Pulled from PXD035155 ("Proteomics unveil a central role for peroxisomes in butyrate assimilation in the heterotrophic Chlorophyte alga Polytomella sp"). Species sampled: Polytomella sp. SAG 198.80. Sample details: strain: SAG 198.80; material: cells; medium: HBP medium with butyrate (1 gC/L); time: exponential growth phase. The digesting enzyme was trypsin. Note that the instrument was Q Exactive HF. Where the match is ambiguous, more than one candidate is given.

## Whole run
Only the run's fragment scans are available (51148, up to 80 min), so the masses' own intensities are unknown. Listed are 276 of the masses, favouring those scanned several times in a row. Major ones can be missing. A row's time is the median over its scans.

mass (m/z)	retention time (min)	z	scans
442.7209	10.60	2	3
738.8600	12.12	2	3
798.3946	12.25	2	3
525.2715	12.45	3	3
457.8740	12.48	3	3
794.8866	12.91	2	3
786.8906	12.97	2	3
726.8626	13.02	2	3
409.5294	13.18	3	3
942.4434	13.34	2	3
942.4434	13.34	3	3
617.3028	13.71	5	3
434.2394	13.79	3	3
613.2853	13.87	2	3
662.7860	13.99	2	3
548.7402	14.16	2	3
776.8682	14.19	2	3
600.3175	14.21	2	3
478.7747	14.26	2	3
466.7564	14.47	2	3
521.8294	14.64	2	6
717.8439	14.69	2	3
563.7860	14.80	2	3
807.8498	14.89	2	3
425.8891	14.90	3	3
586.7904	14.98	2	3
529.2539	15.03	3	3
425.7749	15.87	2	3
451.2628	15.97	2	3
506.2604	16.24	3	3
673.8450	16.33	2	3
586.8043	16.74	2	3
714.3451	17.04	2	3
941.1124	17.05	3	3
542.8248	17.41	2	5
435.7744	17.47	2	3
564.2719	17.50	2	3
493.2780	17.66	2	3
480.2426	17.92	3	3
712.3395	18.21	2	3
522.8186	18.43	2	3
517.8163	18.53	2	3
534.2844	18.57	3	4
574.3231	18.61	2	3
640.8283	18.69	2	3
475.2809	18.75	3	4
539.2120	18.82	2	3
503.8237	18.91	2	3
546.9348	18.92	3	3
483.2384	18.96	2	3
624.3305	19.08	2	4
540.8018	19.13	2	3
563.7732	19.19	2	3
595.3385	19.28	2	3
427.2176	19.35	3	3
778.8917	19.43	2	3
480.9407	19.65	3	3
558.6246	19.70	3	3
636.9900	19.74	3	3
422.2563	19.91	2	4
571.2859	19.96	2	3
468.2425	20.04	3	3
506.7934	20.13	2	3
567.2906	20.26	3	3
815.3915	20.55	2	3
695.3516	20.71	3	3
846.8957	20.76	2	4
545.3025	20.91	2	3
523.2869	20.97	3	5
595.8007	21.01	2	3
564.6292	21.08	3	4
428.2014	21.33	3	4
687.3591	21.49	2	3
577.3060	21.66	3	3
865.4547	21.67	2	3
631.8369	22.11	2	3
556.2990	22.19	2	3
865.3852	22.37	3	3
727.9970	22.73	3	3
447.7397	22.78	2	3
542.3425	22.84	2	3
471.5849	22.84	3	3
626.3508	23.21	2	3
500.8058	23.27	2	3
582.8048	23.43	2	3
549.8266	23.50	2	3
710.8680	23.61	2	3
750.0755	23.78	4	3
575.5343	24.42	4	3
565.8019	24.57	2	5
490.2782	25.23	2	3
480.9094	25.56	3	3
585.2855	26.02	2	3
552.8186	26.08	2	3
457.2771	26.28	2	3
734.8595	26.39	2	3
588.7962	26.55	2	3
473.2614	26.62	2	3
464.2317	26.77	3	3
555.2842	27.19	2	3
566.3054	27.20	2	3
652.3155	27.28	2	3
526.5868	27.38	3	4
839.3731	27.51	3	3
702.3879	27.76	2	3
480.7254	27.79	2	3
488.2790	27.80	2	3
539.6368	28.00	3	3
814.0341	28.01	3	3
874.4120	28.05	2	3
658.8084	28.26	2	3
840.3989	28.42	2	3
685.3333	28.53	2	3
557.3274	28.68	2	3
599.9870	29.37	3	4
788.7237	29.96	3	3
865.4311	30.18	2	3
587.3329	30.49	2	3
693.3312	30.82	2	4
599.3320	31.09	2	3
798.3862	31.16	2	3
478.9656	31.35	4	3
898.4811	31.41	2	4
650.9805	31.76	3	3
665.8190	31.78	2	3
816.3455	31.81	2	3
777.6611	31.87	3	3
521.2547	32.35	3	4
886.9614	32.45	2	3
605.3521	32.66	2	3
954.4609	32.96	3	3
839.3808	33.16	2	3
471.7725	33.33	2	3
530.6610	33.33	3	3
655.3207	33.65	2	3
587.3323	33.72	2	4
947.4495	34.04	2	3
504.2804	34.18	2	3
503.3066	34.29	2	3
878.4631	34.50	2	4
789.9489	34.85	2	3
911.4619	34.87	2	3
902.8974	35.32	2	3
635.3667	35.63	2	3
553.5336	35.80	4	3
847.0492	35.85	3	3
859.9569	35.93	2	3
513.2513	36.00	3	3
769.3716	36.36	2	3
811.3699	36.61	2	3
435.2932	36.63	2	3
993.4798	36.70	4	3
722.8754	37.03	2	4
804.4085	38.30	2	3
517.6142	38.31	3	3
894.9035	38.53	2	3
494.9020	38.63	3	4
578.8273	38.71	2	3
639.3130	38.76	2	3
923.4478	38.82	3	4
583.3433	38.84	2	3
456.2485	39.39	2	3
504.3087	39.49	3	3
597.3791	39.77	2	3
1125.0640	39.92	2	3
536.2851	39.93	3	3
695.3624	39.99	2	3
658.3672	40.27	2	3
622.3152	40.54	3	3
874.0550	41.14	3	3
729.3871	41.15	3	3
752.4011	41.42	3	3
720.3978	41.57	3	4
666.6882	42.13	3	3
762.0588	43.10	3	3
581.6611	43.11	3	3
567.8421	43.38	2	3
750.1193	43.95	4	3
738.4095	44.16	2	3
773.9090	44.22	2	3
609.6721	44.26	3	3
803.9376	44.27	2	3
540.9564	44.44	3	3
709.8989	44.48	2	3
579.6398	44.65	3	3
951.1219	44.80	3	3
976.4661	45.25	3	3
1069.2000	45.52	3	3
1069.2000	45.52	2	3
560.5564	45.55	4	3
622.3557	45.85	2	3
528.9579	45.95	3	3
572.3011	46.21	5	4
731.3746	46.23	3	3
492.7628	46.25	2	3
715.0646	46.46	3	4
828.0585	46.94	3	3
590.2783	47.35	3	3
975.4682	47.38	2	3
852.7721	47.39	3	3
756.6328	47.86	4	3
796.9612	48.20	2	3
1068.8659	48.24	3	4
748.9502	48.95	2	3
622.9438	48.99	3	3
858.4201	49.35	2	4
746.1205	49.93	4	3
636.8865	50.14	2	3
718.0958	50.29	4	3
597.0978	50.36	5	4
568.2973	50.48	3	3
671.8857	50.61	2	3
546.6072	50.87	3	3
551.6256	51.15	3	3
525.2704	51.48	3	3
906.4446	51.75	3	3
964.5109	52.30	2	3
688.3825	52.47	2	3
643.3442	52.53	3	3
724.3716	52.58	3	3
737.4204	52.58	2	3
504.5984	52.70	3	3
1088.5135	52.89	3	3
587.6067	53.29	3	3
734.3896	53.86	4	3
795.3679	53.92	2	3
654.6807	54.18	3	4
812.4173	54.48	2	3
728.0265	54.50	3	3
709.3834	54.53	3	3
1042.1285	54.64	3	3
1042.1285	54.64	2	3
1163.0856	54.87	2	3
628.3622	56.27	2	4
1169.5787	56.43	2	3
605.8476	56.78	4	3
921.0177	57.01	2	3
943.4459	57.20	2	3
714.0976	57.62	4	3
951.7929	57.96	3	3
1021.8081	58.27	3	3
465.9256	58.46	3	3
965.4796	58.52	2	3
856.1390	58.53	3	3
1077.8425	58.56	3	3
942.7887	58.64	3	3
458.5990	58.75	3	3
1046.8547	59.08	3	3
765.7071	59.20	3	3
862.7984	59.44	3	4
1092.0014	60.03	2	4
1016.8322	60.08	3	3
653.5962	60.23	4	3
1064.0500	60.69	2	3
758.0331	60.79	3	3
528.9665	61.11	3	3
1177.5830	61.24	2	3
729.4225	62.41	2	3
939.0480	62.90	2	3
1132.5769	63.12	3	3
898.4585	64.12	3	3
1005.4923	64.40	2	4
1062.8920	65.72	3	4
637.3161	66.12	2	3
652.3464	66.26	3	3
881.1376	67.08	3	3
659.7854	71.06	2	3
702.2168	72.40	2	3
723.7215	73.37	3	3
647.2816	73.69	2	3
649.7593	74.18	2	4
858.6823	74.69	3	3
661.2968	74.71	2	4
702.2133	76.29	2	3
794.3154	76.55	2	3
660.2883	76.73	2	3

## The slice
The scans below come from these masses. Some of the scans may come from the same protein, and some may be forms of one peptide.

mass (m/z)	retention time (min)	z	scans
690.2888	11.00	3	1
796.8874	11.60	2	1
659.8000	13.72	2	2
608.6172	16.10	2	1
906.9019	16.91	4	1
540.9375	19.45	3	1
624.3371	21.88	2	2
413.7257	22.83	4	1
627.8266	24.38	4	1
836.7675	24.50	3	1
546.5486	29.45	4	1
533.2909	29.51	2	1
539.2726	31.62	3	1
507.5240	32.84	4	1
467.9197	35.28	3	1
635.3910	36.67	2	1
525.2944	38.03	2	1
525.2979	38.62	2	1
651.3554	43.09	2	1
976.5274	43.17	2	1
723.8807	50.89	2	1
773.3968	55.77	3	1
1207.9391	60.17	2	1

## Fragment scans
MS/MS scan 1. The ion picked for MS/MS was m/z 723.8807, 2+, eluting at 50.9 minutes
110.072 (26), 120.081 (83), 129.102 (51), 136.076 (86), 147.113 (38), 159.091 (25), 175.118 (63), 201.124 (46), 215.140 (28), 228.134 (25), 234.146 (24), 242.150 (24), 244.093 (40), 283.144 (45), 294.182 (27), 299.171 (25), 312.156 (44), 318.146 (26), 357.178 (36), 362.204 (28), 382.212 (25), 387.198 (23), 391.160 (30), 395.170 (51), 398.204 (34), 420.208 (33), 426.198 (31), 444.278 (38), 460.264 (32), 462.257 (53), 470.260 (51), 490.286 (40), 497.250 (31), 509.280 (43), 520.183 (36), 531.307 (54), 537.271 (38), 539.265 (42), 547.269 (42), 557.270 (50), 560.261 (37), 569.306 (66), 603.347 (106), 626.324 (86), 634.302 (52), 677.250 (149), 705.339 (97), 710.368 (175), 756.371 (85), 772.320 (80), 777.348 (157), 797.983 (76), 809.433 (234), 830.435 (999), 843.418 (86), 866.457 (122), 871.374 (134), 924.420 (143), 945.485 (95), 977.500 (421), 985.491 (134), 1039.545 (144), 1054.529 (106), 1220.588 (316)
ID: IINEFPMAAWVR (0.99)
Peaks accounted for: 175.118 y1, 460.264 y3, 531.307 y4, 830.435 y7, 977.500 y8, 1220.588 y10, 470.260 b4, 357.178 internal-INE, 391.160 internal-NEF, 120.081 imm. F, 159.091 imm. W

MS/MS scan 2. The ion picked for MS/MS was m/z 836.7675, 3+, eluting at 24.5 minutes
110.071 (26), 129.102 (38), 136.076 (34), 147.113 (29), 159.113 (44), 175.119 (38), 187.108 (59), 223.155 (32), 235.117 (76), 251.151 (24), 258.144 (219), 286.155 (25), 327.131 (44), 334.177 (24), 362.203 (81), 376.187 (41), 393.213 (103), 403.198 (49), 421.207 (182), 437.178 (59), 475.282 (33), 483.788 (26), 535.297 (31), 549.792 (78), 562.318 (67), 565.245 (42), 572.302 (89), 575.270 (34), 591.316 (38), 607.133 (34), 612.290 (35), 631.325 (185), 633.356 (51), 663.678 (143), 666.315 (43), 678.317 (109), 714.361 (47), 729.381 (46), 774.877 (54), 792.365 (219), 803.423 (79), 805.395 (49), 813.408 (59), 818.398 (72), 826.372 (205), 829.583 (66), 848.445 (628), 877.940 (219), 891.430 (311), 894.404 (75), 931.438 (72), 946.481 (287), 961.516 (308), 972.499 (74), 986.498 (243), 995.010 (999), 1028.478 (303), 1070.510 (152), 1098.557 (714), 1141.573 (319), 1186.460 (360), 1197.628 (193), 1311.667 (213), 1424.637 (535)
ID: SVAYVPHSDQLNVHISQASLSQK (0.99)
Peaks accounted for: 147.113 y1, 362.203 y3, 475.282 y4, 562.318 y5, 633.356 y6, 848.445 y8, 961.516 y9, 549.792 y10^2, 877.940 y16^2, 946.481 y17^2, 995.010 y18^2, 187.108 b2, 258.144 b3, 421.207 b4, 129.102 y1-H2O, 986.498 y18-NH3^2, 403.198 b4-H2O, 159.113 a2, 393.213 a4, 334.177 internal-VAY, 437.178 internal-PHSD, 678.317 internal-PHSDQL, 110.071 imm. H, 136.076 imm. Y

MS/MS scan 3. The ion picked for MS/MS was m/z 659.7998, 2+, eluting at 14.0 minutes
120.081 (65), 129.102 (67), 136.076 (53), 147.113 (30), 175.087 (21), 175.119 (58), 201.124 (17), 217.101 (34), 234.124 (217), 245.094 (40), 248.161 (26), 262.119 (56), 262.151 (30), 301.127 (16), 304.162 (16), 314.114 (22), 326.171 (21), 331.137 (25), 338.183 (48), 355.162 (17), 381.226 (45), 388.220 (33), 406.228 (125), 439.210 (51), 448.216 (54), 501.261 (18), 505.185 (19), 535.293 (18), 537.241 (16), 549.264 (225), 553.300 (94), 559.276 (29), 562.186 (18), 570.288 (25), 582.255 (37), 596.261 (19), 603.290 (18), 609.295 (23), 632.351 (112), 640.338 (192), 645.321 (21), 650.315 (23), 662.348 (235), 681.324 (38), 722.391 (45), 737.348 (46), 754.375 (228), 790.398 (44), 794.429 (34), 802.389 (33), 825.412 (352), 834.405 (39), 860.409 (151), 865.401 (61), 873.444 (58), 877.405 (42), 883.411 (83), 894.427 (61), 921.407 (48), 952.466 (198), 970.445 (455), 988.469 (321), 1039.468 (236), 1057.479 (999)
ID: NFSSENSFGTTK (0.99)
Peaks accounted for: 147.113 y1, 248.161 y2, 406.228 y4, 553.300 y5, 640.338 y6, 754.375 y7, 883.411 y8, 970.445 y9, 1057.479 y10, 262.119 b2, 129.102 y1-H2O, 388.220 y4-H2O, 535.293 y5-H2O, 737.348 y7-NH3, 865.401 y8-H2O, 1039.468 y10-H2O, 245.094 b2-NH3, 331.137 b3-H2O, 234.124 a2, 120.081 imm. F
Probably mixed in: M(+15.99)KETQKDIYYITGESR (3+, m/z 659.99): 175.119 y1, 262.151 y2, 448.216 y4, 549.264 y5, 662.348 y6, 825.412 y7, 877.405 b7, 988.469 y8

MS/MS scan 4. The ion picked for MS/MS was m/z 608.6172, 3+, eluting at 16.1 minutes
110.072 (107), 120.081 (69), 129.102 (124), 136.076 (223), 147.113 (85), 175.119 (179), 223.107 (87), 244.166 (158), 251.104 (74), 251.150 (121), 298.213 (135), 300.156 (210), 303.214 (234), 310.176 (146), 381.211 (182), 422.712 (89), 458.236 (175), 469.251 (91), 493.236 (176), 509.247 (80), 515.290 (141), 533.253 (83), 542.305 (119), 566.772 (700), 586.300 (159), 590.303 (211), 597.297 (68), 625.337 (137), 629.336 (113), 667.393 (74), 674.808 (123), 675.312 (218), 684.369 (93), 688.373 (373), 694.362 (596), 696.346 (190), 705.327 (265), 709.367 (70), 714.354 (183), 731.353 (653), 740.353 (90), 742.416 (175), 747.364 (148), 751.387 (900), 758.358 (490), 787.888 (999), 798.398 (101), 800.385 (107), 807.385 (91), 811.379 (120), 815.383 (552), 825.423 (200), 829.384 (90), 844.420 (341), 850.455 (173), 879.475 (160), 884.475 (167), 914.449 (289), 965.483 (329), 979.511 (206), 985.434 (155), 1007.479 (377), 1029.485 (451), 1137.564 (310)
ID: YSYC(+57.02)IEEHLNPDKR (0.90)
Peaks accounted for: 175.119 y1, 303.214 y2, 515.290 y4, 629.336 y5, 742.416 y6, 879.475 y7, 1137.564 y9, 251.104 b2, 223.107 a2, 110.072 imm. H, 136.076 imm. Y

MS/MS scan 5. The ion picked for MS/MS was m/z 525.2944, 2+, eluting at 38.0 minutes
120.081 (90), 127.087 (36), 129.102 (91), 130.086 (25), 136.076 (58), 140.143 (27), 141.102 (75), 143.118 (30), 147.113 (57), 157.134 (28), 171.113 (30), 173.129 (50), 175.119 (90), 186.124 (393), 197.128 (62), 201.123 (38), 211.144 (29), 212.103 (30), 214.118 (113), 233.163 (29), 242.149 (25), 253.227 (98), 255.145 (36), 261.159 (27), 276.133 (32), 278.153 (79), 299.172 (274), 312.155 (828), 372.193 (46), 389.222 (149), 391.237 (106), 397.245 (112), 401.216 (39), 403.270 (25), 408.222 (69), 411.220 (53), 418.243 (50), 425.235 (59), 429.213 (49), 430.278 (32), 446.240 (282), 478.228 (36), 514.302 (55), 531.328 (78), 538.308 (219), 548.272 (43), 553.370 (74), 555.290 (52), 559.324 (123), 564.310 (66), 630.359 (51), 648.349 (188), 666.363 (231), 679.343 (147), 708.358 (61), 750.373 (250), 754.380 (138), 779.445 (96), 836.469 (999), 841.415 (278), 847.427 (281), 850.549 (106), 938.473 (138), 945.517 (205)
ID: NVGIQFLMK (0.99)
Peaks accounted for: 147.113 y1, 278.153 y2, 391.237 y3, 538.308 y4, 666.363 y5, 779.445 y6, 836.469 y7, 214.118 b2, 129.102 y1-H2O, 130.086 y1-NH3, 186.124 a2, 299.172 internal-GIQ, 446.240 internal-GIQF, 120.081 imm. F

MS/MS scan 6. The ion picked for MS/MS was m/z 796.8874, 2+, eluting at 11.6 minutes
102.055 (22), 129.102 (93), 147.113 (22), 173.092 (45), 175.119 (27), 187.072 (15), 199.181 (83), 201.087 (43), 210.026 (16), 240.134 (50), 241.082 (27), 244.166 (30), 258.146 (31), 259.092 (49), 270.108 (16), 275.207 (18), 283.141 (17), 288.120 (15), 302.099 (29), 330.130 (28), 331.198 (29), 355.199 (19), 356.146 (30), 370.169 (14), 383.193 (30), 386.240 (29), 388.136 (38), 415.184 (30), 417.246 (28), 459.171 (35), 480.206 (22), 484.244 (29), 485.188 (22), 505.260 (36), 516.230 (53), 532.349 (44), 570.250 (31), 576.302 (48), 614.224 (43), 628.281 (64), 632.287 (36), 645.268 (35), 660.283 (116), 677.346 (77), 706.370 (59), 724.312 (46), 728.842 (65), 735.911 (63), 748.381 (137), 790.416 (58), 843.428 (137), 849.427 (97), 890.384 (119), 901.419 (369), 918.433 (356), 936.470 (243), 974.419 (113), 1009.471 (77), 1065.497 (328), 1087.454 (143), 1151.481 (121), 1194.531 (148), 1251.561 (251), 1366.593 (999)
ID: LIDGEESTATASSSPK (0.99)
Peaks accounted for: 147.113 y1, 244.166 y2, 331.198 y3, 505.260 y5, 576.302 y6, 677.346 y7, 748.381 y8, 849.427 y9, 936.470 y10, 1065.497 y11, 1194.531 y12, 1251.561 y13, 1366.593 y14, 129.102 y1-H2O, 199.181 a2, 173.092 internal-TA, 187.072 internal-GE, 241.082 internal-EE-H2O, 259.092 internal-EE, 302.099 internal-DGE, 415.184 internal-IDGE, 102.055 imm. E

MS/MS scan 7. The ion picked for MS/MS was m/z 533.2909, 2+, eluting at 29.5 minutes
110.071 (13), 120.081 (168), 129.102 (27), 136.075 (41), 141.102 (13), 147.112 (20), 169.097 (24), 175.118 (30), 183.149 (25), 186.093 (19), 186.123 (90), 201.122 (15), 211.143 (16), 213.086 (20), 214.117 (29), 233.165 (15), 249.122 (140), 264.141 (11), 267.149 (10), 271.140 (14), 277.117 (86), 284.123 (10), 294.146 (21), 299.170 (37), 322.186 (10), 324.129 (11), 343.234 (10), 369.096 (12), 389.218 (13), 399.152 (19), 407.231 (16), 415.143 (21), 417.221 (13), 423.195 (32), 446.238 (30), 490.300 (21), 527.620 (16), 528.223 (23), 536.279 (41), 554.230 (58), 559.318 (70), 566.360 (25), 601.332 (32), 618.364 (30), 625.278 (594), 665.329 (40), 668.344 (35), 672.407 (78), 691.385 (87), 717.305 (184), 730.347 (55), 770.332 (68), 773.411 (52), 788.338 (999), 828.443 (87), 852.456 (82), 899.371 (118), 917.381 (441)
Relative to scan 5, the neutral mass is about 15.99 Da heavier. The peaks in common include that scan's b2 and y1. Shifted by that mass: that scan's y2 to 294.146, y3 to 407.231, y7 to 852.456.
ID: NVGIQFLM(+15.99)K (0.90)
Peaks accounted for: 147.112 y1, 294.146 y2, 407.231 y3, 852.456 y7, 214.117 b2, 271.140 b3, 129.102 y1-H2O, 277.117 y2-NH3, 343.234 y3-CH4SO, 389.218 y3-H2O, 490.300 y4-CH4SO, 665.329 y5-NH3, 186.123 a2, 120.081 imm. F

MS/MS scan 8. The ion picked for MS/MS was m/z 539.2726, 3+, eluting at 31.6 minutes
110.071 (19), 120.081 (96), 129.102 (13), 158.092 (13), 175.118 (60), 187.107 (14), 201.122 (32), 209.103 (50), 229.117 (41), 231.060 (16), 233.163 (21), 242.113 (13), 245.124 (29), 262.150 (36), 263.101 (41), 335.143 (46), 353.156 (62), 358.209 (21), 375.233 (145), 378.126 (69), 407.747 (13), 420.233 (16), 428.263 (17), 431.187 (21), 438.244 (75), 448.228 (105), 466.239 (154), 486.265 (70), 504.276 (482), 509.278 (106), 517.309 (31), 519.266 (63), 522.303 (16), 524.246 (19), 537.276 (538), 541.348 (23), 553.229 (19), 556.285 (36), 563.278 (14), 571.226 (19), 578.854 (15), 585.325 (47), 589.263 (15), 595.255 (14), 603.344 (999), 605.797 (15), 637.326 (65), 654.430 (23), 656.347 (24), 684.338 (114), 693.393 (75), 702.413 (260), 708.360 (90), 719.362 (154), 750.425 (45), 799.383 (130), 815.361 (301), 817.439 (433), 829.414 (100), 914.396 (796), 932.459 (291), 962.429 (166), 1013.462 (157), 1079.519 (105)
ID: HAGSIAFDDVVEISR (0.99)
Peaks accounted for: 175.118 y1, 262.150 y2, 375.233 y3, 504.276 y4, 603.344 y5, 702.413 y6, 817.439 y7, 932.459 y8, 209.103 b2, 353.156 b4, 466.239 b5, 537.276 b6, 684.338 b7, 914.396 b9, 1013.462 b10, 158.092 y1-NH3, 245.124 y2-NH3, 358.209 y3-NH3, 486.265 y4-H2O, 335.143 b4-H2O, 448.228 b5-H2O, 519.266 b6-H2O, 438.244 a5, 509.278 a6, 656.347 a7, 201.122 internal-SI, 229.117 internal-VE, 231.060 internal-DD, 263.101 internal-FD, 378.126 internal-FDD, 110.071 imm. H, 120.081 imm. F

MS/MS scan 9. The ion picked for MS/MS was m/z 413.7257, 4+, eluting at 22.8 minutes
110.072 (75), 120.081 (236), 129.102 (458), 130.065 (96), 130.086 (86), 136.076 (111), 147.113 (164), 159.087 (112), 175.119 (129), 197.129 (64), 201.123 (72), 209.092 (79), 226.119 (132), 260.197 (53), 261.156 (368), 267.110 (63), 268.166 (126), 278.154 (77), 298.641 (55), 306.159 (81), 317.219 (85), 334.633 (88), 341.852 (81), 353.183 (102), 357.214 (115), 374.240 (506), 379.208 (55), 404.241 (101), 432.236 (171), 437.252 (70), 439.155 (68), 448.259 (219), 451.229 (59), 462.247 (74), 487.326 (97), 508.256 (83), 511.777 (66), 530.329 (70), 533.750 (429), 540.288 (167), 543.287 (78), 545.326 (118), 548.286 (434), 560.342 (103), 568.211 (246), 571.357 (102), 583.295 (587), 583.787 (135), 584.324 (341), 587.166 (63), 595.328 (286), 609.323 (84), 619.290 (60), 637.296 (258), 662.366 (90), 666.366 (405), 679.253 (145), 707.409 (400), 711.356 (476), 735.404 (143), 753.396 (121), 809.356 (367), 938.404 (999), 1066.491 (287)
ID: VKEIQHEWDLLNK (0.99)
Peaks accounted for: 147.113 y1, 261.156 y2, 374.240 y3, 487.326 y4, 357.214 b3, 753.396 b12^2, 129.102 y1-H2O, 130.086 y1-NH3, 110.072 imm. H

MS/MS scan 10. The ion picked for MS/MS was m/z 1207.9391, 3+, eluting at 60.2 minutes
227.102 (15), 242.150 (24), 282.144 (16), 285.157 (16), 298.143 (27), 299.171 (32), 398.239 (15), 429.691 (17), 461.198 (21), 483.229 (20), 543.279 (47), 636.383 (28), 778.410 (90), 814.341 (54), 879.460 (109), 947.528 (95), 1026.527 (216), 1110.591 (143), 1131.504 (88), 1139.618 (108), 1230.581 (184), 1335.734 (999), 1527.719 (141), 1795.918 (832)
ID: ASLEASEKGEEVPEAPTTPDFTPVLFTGLFQSAR (0.90)
Peaks accounted for: 778.410 y7, 879.460 y8, 1026.527 y9, 1139.618 y10, 1335.734 y12, 1795.918 y16, 1131.504 b11, 1230.581 b12, 1527.719 b15, 227.102 internal-PE, 461.198 internal-TPDF

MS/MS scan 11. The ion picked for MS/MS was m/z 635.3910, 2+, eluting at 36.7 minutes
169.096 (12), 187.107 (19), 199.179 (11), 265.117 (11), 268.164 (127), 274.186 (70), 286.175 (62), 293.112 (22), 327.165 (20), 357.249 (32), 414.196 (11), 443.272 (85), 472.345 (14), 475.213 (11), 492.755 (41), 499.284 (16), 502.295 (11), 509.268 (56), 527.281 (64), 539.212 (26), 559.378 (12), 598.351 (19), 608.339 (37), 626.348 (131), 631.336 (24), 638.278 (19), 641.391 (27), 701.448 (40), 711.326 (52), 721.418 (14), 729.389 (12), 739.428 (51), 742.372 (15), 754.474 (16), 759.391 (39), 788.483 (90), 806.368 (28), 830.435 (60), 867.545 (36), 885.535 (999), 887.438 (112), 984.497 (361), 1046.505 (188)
ID: VSVVPSAASLVIK (0.99)
Peaks accounted for: 472.345 y4, 559.378 y5, 701.448 y7, 788.483 y8, 885.535 y9, 443.272 y9^2, 187.107 b2, 286.175 b3, 169.096 b2-H2O, 268.164 b3-H2O, 327.165 internal-PSAA, 414.196 internal-PSAAS, 527.281 internal-PSAASL
Probably mixed in: YEYTVPAVPGAQEIDVR (3+, m/z 636.32): 274.186 y2, 293.112 b2, 502.295 y4, 631.336 y5, 759.391 y6, 830.435 y7

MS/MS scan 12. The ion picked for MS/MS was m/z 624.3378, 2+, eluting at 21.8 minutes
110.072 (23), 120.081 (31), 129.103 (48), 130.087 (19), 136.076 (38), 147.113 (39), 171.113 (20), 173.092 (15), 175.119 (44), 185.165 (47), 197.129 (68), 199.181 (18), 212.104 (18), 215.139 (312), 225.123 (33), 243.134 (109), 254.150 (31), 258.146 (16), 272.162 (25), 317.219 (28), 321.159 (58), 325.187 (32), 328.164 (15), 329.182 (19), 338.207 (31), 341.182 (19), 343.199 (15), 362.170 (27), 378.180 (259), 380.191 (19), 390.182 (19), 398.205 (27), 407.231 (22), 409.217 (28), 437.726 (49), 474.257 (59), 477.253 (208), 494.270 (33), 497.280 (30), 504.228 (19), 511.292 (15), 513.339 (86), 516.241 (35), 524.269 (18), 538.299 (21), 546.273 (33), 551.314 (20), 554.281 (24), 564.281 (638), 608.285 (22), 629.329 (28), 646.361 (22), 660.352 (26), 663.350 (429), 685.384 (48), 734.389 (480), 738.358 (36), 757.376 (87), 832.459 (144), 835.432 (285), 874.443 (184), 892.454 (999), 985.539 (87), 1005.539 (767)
ID: EILGTAVSVGC(+71.04)K (0.90)
Peaks accounted for: 147.113 y1, 321.159 y2, 378.180 y3, 477.253 y4, 564.281 y5, 663.350 y6, 734.389 y7, 835.432 y8, 892.454 y9, 1005.539 y10, 243.134 b2, 129.103 y1-H2O, 130.087 y1-NH3, 546.273 y5-H2O, 409.217 y8-H2O^2, 874.443 y9-H2O, 437.726 y9-H2O^2, 494.270 y10-H2O^2, 225.123 b2-H2O, 338.207 b3-H2O, 215.139 a2, 171.113 internal-LG, 173.092 internal-TA, 254.150 internal-LGT-H2O, 258.146 internal-AVS, 272.162 internal-LGT, 329.182 internal-GTAV, 343.199 internal-LGTA

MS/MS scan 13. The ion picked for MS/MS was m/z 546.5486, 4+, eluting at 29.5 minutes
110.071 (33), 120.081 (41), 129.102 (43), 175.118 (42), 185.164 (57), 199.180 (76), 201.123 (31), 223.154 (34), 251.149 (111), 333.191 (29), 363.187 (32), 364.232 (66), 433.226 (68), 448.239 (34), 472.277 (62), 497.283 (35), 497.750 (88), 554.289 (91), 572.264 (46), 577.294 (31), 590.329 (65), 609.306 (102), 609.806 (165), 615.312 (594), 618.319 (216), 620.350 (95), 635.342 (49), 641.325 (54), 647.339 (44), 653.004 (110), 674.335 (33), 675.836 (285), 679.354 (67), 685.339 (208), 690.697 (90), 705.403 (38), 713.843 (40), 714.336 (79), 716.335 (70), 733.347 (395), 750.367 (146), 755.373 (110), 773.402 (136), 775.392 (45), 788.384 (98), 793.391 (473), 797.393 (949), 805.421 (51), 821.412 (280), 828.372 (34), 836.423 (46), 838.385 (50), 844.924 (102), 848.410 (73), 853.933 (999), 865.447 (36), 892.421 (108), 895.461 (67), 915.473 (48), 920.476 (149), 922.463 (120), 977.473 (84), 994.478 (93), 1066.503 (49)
ID: IILHLKDDQLEYLEERR (0.99)
Peaks accounted for: 175.118 y1, 865.447 y6, 433.226 y6^2, 994.478 y7, 497.750 y7^2, 554.289 y8^2, 618.319 y9^2, 675.836 y10^2, 733.347 y11^2, 797.393 y12^2, 853.933 y13^2, 922.463 y14^2, 615.312 y14^3, 653.004 y15^3, 690.697 y16^3, 848.410 y6-NH3, 977.473 y7-NH3, 609.306 y9-H2O^2, 609.806 y9-NH3^2, 788.384 y12-H2O^2, 844.924 y13-H2O^2, 199.180 a2, 223.154 internal-LH-CO, 251.149 internal-LH, 364.232 internal-ILH, 110.071 imm. H

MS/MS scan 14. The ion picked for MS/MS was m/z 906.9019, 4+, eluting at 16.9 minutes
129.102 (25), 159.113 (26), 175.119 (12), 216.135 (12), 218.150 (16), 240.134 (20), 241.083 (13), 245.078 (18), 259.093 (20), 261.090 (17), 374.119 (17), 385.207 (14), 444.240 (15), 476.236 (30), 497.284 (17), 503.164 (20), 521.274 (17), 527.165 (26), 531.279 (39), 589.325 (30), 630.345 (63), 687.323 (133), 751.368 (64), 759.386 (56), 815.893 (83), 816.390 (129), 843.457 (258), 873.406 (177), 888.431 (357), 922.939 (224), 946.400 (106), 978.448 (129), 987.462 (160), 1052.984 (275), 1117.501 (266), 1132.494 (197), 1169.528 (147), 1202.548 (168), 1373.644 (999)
ID: SVSKEVEEEDEEEMEVDEKPEEDEGKIEEAK as its M+1 isotope (0.99)
Peaks accounted for: 218.150 y2, 476.236 y4, 589.325 y5, 1373.644 y12, 687.323 y12^2, 751.368 y13^2, 815.893 y14^2, 873.406 y15^2, 922.939 y16^2, 987.462 y17^2, 1052.984 y18^2, 1117.501 y19^2, 531.279 b5, 630.345 b6, 759.386 b7, 888.431 b8, 1132.494 b10, 129.102 y1-H2O, 978.448 y17-H2O^2, 385.207 b4-NH3, 159.113 a2, 216.135 internal-SK, 241.083 internal-EE-H2O, 245.078 internal-ED, 259.093 internal-EE, 261.090 internal-EM, 374.119 internal-EED, 503.164 internal-EEED, 816.390 y14^2 iso1

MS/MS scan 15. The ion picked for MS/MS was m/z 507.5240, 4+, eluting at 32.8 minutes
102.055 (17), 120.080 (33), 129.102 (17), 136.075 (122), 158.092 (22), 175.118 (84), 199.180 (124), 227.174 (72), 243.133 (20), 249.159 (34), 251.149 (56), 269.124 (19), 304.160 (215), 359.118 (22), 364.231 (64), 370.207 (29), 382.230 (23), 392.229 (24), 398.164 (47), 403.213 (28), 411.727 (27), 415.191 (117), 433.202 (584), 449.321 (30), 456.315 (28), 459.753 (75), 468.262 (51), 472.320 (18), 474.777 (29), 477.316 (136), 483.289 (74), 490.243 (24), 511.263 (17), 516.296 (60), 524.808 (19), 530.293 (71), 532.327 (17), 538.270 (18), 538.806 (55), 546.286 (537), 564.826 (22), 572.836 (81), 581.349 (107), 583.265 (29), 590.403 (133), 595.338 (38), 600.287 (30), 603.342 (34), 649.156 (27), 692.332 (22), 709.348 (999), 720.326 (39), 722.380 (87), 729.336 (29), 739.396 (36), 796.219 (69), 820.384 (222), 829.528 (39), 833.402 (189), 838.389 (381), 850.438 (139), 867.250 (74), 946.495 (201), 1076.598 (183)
Against scan 13, the neutral mass is about 156.10 Da lighter. The peaks in common include that scan's y1. Moved by the same mass: that scan's y6 to 709.348 (y5 here), y7 to 838.389 (y6 here).
ID: IILHLKDDQLEYLEER (0.99)
Peaks accounted for: 175.118 y1, 304.160 y2, 433.202 y3, 546.286 y4, 709.348 y5, 838.389 y6, 227.174 b2, 477.316 b4, 590.403 b5, 474.777 b8^2, 1076.598 b9, 538.806 b9^2, 158.092 y1-NH3, 415.191 y3-H2O, 820.384 y6-H2O, 530.293 b9-NH3^2, 199.180 a2, 449.321 a4, 243.133 internal-LE, 251.149 internal-LH, 359.118 internal-DDQ, 364.231 internal-ILH, 102.055 imm. E, 136.075 imm. Y

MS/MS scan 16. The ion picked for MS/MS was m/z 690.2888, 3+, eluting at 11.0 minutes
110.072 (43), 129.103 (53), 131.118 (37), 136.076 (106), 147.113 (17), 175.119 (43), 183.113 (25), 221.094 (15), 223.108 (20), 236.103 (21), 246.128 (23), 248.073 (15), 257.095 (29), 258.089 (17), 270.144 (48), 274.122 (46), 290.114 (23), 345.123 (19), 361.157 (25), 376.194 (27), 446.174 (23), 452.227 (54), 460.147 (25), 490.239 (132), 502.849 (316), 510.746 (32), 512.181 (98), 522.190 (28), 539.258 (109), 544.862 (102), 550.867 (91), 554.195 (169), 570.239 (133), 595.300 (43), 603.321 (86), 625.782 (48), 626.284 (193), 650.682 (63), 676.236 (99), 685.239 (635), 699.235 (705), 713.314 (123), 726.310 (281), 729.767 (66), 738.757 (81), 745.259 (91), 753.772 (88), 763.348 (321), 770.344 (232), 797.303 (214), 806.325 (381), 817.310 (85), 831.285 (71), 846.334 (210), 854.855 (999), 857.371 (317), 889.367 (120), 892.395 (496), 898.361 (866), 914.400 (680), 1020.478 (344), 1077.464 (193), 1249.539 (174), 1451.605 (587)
ID: LC(+57.02)SPC(+57.02)SDNDKEC(+57.02)INSNR (0.99)
Peaks accounted for: 175.119 y1, 376.194 y3, 490.239 y4, 603.321 y5, 763.348 y6, 892.395 y7, 1020.478 y8, 510.746 y8^2, 1249.539 y10, 1451.605 y12, 726.310 y12^2, 806.325 y13^2, 854.855 y14^2, 570.239 y14^3, 898.361 y15^2, 274.122 b2, 361.157 b3, 846.334 y14-NH3^2, 889.367 y15-H2O^2, 246.128 a2, 258.089 internal-PC(+57.02), 345.123 internal-C(+57.02)SP, 460.147 internal-PC(+57.02)SD

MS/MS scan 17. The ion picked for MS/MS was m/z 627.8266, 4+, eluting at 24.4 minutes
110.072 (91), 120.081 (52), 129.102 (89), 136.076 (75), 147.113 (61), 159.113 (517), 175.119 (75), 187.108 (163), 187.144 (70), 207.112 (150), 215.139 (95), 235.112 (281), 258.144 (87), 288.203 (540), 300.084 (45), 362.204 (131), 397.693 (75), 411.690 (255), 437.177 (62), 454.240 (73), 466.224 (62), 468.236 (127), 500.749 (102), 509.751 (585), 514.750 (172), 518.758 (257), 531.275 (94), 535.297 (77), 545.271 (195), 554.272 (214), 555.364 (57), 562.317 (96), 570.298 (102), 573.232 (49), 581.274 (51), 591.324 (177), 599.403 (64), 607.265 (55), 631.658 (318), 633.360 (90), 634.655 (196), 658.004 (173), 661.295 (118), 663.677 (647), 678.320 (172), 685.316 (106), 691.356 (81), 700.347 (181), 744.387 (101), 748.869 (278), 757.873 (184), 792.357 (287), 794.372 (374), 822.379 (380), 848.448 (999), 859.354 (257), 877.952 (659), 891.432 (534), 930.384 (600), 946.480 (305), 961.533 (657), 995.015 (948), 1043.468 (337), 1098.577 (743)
Same neutral mass as scan 2, at another charge and at about the same time. Recurring here: that scan's y3, y5, y6, y8, y9, y16^2, y17^2 and y18^2.
ID: SVAYVPHSDQLNVHISQASLSQK (0.99)
Peaks accounted for: 147.113 y1, 362.204 y3, 562.317 y5, 633.360 y6, 848.448 y8, 961.533 y9, 1098.577 y10, 877.952 y16^2, 946.480 y17^2, 995.015 y18^2, 663.677 y18^3, 187.108 b2, 258.144 b3, 129.102 y1-H2O, 744.387 y7-NH3, 159.113 a2, 437.177 internal-PHSD, 678.320 internal-PHSDQL, 110.072 imm. H, 136.076 imm. Y

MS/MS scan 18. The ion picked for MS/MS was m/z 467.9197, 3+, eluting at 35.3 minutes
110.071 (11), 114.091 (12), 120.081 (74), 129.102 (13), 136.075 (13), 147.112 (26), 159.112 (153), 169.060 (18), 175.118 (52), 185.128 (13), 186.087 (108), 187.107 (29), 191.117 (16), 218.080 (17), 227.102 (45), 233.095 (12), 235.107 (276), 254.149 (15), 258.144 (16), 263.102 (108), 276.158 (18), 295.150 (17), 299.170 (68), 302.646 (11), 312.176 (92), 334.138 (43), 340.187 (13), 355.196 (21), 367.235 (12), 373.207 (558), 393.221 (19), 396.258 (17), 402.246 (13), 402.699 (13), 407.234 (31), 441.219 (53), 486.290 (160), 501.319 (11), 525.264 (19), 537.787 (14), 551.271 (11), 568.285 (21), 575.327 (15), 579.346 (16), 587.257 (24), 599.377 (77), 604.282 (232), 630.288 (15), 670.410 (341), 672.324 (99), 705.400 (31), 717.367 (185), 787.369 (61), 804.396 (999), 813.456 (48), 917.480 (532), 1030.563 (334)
ID: unknown

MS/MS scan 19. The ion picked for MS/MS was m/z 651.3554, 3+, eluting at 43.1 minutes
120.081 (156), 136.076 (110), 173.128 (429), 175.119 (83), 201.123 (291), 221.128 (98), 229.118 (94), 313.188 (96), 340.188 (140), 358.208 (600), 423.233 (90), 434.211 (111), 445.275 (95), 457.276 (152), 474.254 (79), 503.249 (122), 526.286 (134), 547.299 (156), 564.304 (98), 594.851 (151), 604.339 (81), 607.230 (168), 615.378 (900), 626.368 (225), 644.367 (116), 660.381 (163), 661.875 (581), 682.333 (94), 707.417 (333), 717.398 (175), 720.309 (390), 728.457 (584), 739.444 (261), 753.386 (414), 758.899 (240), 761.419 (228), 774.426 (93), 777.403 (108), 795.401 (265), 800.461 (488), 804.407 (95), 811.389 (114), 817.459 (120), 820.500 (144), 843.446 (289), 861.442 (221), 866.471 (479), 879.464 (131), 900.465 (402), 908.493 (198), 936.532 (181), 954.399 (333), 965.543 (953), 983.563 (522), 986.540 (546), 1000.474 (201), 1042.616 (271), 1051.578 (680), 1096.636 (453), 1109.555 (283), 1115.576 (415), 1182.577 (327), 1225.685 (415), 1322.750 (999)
ID: SLLDSNPELYIHIVPNK (0.99)
Peaks accounted for: 358.208 y3, 457.276 y4, 707.417 y6, 820.500 y7, 983.563 y8, 1096.636 y9, 1225.685 y10, 1322.750 y11, 661.875 y11^2, 201.123 b2, 604.339 y10-H2O^2, 173.128 a2, 340.188 internal-PEL, 503.249 internal-PELY, 753.386 internal-PELYIH, 136.076 imm. Y

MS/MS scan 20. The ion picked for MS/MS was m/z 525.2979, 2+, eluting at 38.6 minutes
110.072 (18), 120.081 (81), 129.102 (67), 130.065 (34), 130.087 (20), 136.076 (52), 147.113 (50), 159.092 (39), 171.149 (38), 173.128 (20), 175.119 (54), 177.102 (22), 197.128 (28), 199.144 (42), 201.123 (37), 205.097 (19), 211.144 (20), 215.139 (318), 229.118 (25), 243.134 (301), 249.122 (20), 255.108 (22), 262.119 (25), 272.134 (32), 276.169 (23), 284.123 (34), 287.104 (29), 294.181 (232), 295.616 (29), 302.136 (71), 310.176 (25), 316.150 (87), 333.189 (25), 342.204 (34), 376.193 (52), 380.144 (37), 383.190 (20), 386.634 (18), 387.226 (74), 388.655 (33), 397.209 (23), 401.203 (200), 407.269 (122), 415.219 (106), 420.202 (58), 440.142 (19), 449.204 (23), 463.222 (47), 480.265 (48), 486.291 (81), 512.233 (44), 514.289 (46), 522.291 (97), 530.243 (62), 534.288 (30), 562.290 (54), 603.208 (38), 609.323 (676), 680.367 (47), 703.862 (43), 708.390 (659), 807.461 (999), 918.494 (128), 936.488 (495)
ID: LEVVSDIFK (0.99)
Peaks accounted for: 147.113 y1, 294.181 y2, 407.269 y3, 522.291 y4, 609.323 y5, 708.390 y6, 807.461 y7, 243.134 b2, 342.204 b3, 129.102 y1-H2O, 130.087 y1-NH3, 276.169 y2-H2O, 918.494 y8-H2O, 215.139 a2, 171.149 internal-VV-CO, 199.144 internal-VV, 201.123 internal-EV-CO, 229.118 internal-EV, 284.123 internal-VSD-H2O, 302.136 internal-VSD, 316.150 internal-SDI, 401.203 internal-VVSD, 415.219 internal-EVVS, 463.222 internal-SDIF, 120.081 imm. F

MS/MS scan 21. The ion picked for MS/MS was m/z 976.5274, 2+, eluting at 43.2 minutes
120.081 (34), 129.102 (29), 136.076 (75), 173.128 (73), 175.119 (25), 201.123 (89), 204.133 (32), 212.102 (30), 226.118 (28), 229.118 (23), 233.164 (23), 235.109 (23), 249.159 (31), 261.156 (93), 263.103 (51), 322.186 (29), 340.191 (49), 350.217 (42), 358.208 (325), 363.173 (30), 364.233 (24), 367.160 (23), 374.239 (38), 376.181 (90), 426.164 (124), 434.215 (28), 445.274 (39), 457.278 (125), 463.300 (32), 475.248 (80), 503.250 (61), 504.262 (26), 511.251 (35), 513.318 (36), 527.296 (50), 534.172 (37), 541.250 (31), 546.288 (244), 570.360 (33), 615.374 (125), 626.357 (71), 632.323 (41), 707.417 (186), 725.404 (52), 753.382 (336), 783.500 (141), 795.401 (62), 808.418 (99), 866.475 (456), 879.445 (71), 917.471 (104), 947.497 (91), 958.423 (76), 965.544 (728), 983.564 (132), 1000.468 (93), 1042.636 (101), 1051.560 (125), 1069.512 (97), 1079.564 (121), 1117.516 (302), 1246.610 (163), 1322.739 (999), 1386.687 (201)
Same neutral mass as scan 19, at another charge and at about the same time. Shared peaks include that scan's b2, y3, y4, y6, y8 and y11.
ID: SLLDSNPELYIHIVPNK (0.99)
Peaks accounted for: 261.156 y2, 358.208 y3, 457.278 y4, 570.360 y5, 707.417 y6, 983.564 y8, 1322.739 y11, 201.123 b2, 129.102 y1-H2O, 173.128 a2, 350.217 internal-HIV, 364.233 internal-IHI, 463.300 internal-IHIV, 503.250 internal-PELY, 527.296 internal-LYIH, 136.076 imm. Y

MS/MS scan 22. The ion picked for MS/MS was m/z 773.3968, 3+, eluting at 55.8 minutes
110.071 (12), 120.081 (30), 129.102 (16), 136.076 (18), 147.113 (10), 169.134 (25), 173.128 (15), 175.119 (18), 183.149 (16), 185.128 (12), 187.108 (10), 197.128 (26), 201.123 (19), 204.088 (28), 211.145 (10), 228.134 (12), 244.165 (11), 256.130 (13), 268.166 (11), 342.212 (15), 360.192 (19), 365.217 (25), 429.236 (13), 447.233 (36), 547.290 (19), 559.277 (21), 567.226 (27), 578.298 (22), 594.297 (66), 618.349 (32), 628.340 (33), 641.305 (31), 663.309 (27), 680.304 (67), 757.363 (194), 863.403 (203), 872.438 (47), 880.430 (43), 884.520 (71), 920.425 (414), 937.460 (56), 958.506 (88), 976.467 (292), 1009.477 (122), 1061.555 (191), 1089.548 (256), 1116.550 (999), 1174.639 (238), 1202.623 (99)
ID: IALEQQVDGIIPVYYFGQSR with a sodium ion in place of a proton (+21.982 Da) (unlocalised) (0.40)
Peaks accounted for: 175.119 y1, 447.233 y4, 594.297 y5, 757.363 y6, 920.425 y7, 1116.550 y9, 185.128 b2, 976.467 b9, 1089.548 b10, 1202.623 b11, 559.277 b5-H2O, 1061.555 a10, 1174.639 a11, 169.134 internal-PV-CO, 183.149 internal-IP-CO, 197.128 internal-PV, 211.145 internal-IP, 228.134 internal-QV, 360.192 internal-PVY, 120.081 imm. F, 136.076 imm. Y

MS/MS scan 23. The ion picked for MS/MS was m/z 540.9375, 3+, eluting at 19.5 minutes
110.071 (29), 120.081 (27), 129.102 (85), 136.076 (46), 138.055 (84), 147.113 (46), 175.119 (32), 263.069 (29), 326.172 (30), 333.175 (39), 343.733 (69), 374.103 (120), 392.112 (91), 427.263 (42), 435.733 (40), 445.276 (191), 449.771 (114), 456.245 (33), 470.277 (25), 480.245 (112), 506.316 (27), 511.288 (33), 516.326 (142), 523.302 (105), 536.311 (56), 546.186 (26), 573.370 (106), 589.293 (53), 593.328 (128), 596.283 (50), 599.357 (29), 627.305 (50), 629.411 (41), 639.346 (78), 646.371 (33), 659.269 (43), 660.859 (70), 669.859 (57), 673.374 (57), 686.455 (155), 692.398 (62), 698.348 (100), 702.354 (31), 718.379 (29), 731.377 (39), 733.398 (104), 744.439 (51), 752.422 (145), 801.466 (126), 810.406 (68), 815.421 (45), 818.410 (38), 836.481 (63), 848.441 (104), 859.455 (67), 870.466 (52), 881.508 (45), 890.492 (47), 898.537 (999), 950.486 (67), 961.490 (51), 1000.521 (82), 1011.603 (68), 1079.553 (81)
ID: unassigned

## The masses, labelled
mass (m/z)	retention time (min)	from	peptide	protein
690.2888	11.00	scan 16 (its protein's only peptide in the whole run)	LC(+57.02)SPC(+57.02)SDNDKEC(+57.02)INSNR	Fe2OG dioxygenase domain-containing protein (A0A7S0YLU1) (rests on one peptide)
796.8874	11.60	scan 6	LIDGEESTATASSSPK	Uncharacterized protein (A0A7S0YN52)
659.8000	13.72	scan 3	NFSSENSFGTTK	Uncharacterized protein (A0A7S0UJV7)
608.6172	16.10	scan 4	YSYC(+57.02)IEEHLNPDKR	Acyltransferase (A0A7S0YBA9)
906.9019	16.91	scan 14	SVSKEVEEEDEEEMEVDEKPEEDEGKIEEAK as its M+1 isotope	Histidine kinase/HSP90-like ATPase domain-containing protein (A0A7S0UNZ3)
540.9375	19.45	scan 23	no label	-
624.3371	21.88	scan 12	EILGTAVSVGC(+71.04)K	60S ribosomal protein L12 (A0A7S0YN76)
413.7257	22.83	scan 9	VKEIQHEWDLLNK	Histidine kinase/HSP90-like ATPase domain-containing protein (A0A7S0UNZ3)
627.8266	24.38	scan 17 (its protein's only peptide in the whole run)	SVAYVPHSDQLNVHISQASLSQK	Nucleoplasmin-like domain-containing protein (A0A7S0UVZ9) (rests on one peptide)
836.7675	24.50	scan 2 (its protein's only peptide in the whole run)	SVAYVPHSDQLNVHISQASLSQK	Nucleoplasmin-like domain-containing protein (A0A7S0UVZ9) (rests on one peptide)
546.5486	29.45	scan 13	IILHLKDDQLEYLEERR	Histidine kinase/HSP90-like ATPase domain-containing protein (A0A7S0UNZ3)
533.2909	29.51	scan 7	NVGIQFLM(+15.99)K	Uncharacterized protein (A0A7S0YKC3)
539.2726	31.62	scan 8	HAGSIAFDDVVEISR	60S ribosomal protein L12 (A0A7S0YN76)
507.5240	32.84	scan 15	IILHLKDDQLEYLEER	Histidine kinase/HSP90-like ATPase domain-containing protein (A0A7S0UNZ3)
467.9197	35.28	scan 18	no label	-
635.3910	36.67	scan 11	VSVVPSAASLVIK	60S ribosomal protein L12 (A0A7S0YN76)
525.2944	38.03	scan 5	NVGIQFLMK	Uncharacterized protein (A0A7S0YKC3)
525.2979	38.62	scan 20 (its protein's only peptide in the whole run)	LEVVSDIFK	Bola-like protein (A0A7S0YAG8) (rests on one peptide)
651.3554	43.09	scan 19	SLLDSNPELYIHIVPNK	Histidine kinase/HSP90-like ATPase domain-containing protein (A0A7S0UNZ3)
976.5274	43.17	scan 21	SLLDSNPELYIHIVPNK	Histidine kinase/HSP90-like ATPase domain-containing protein (A0A7S0UNZ3)
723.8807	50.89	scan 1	IINEFPMAAWVR	R3H domain-containing protein (A0A7S0YCG1)
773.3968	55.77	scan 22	IALEQQVDGIIPVYYFGQSR plus a sodium ion in place of a proton (+21.982 Da), site not determined (only a guess)	Acyltransferase (A0A7S0YBA9), if the peptide is right
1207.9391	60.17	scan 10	ASLEASEKGEEVPEAPTTPDFTPVLFTGLFQSAR	Uncharacterized protein (A0A7S0YKC3)

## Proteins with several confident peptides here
- Scans 5, 7 and 10: 2 peptides of Uncharacterized protein (PPAR00522_LOCUS15023, A0A7S0YKC3, Polytomella parva). These scans cover residues 87-95 and 109-142 of its 298 residues.
- Scans 8, 11 and 12: 3 peptides of 60S ribosomal protein L12 (PPAR00522_LOCUS17377, A0A7S0YN76, Polytomella parva). These scans cover residues 72-84, 101-115 and 132-143 of its 166 residues.
- Scans 9, 13, 14, 15, 19 and 21: 5 peptides of Histidine kinase/HSP90-like ATPase domain-containing protein (PPAR00522_LOCUS4346, A0A7S0UNZ3, Polytomella parva). These scans cover residues 55-71, 174-190, 213-243 and 256-268 of its 274 residues.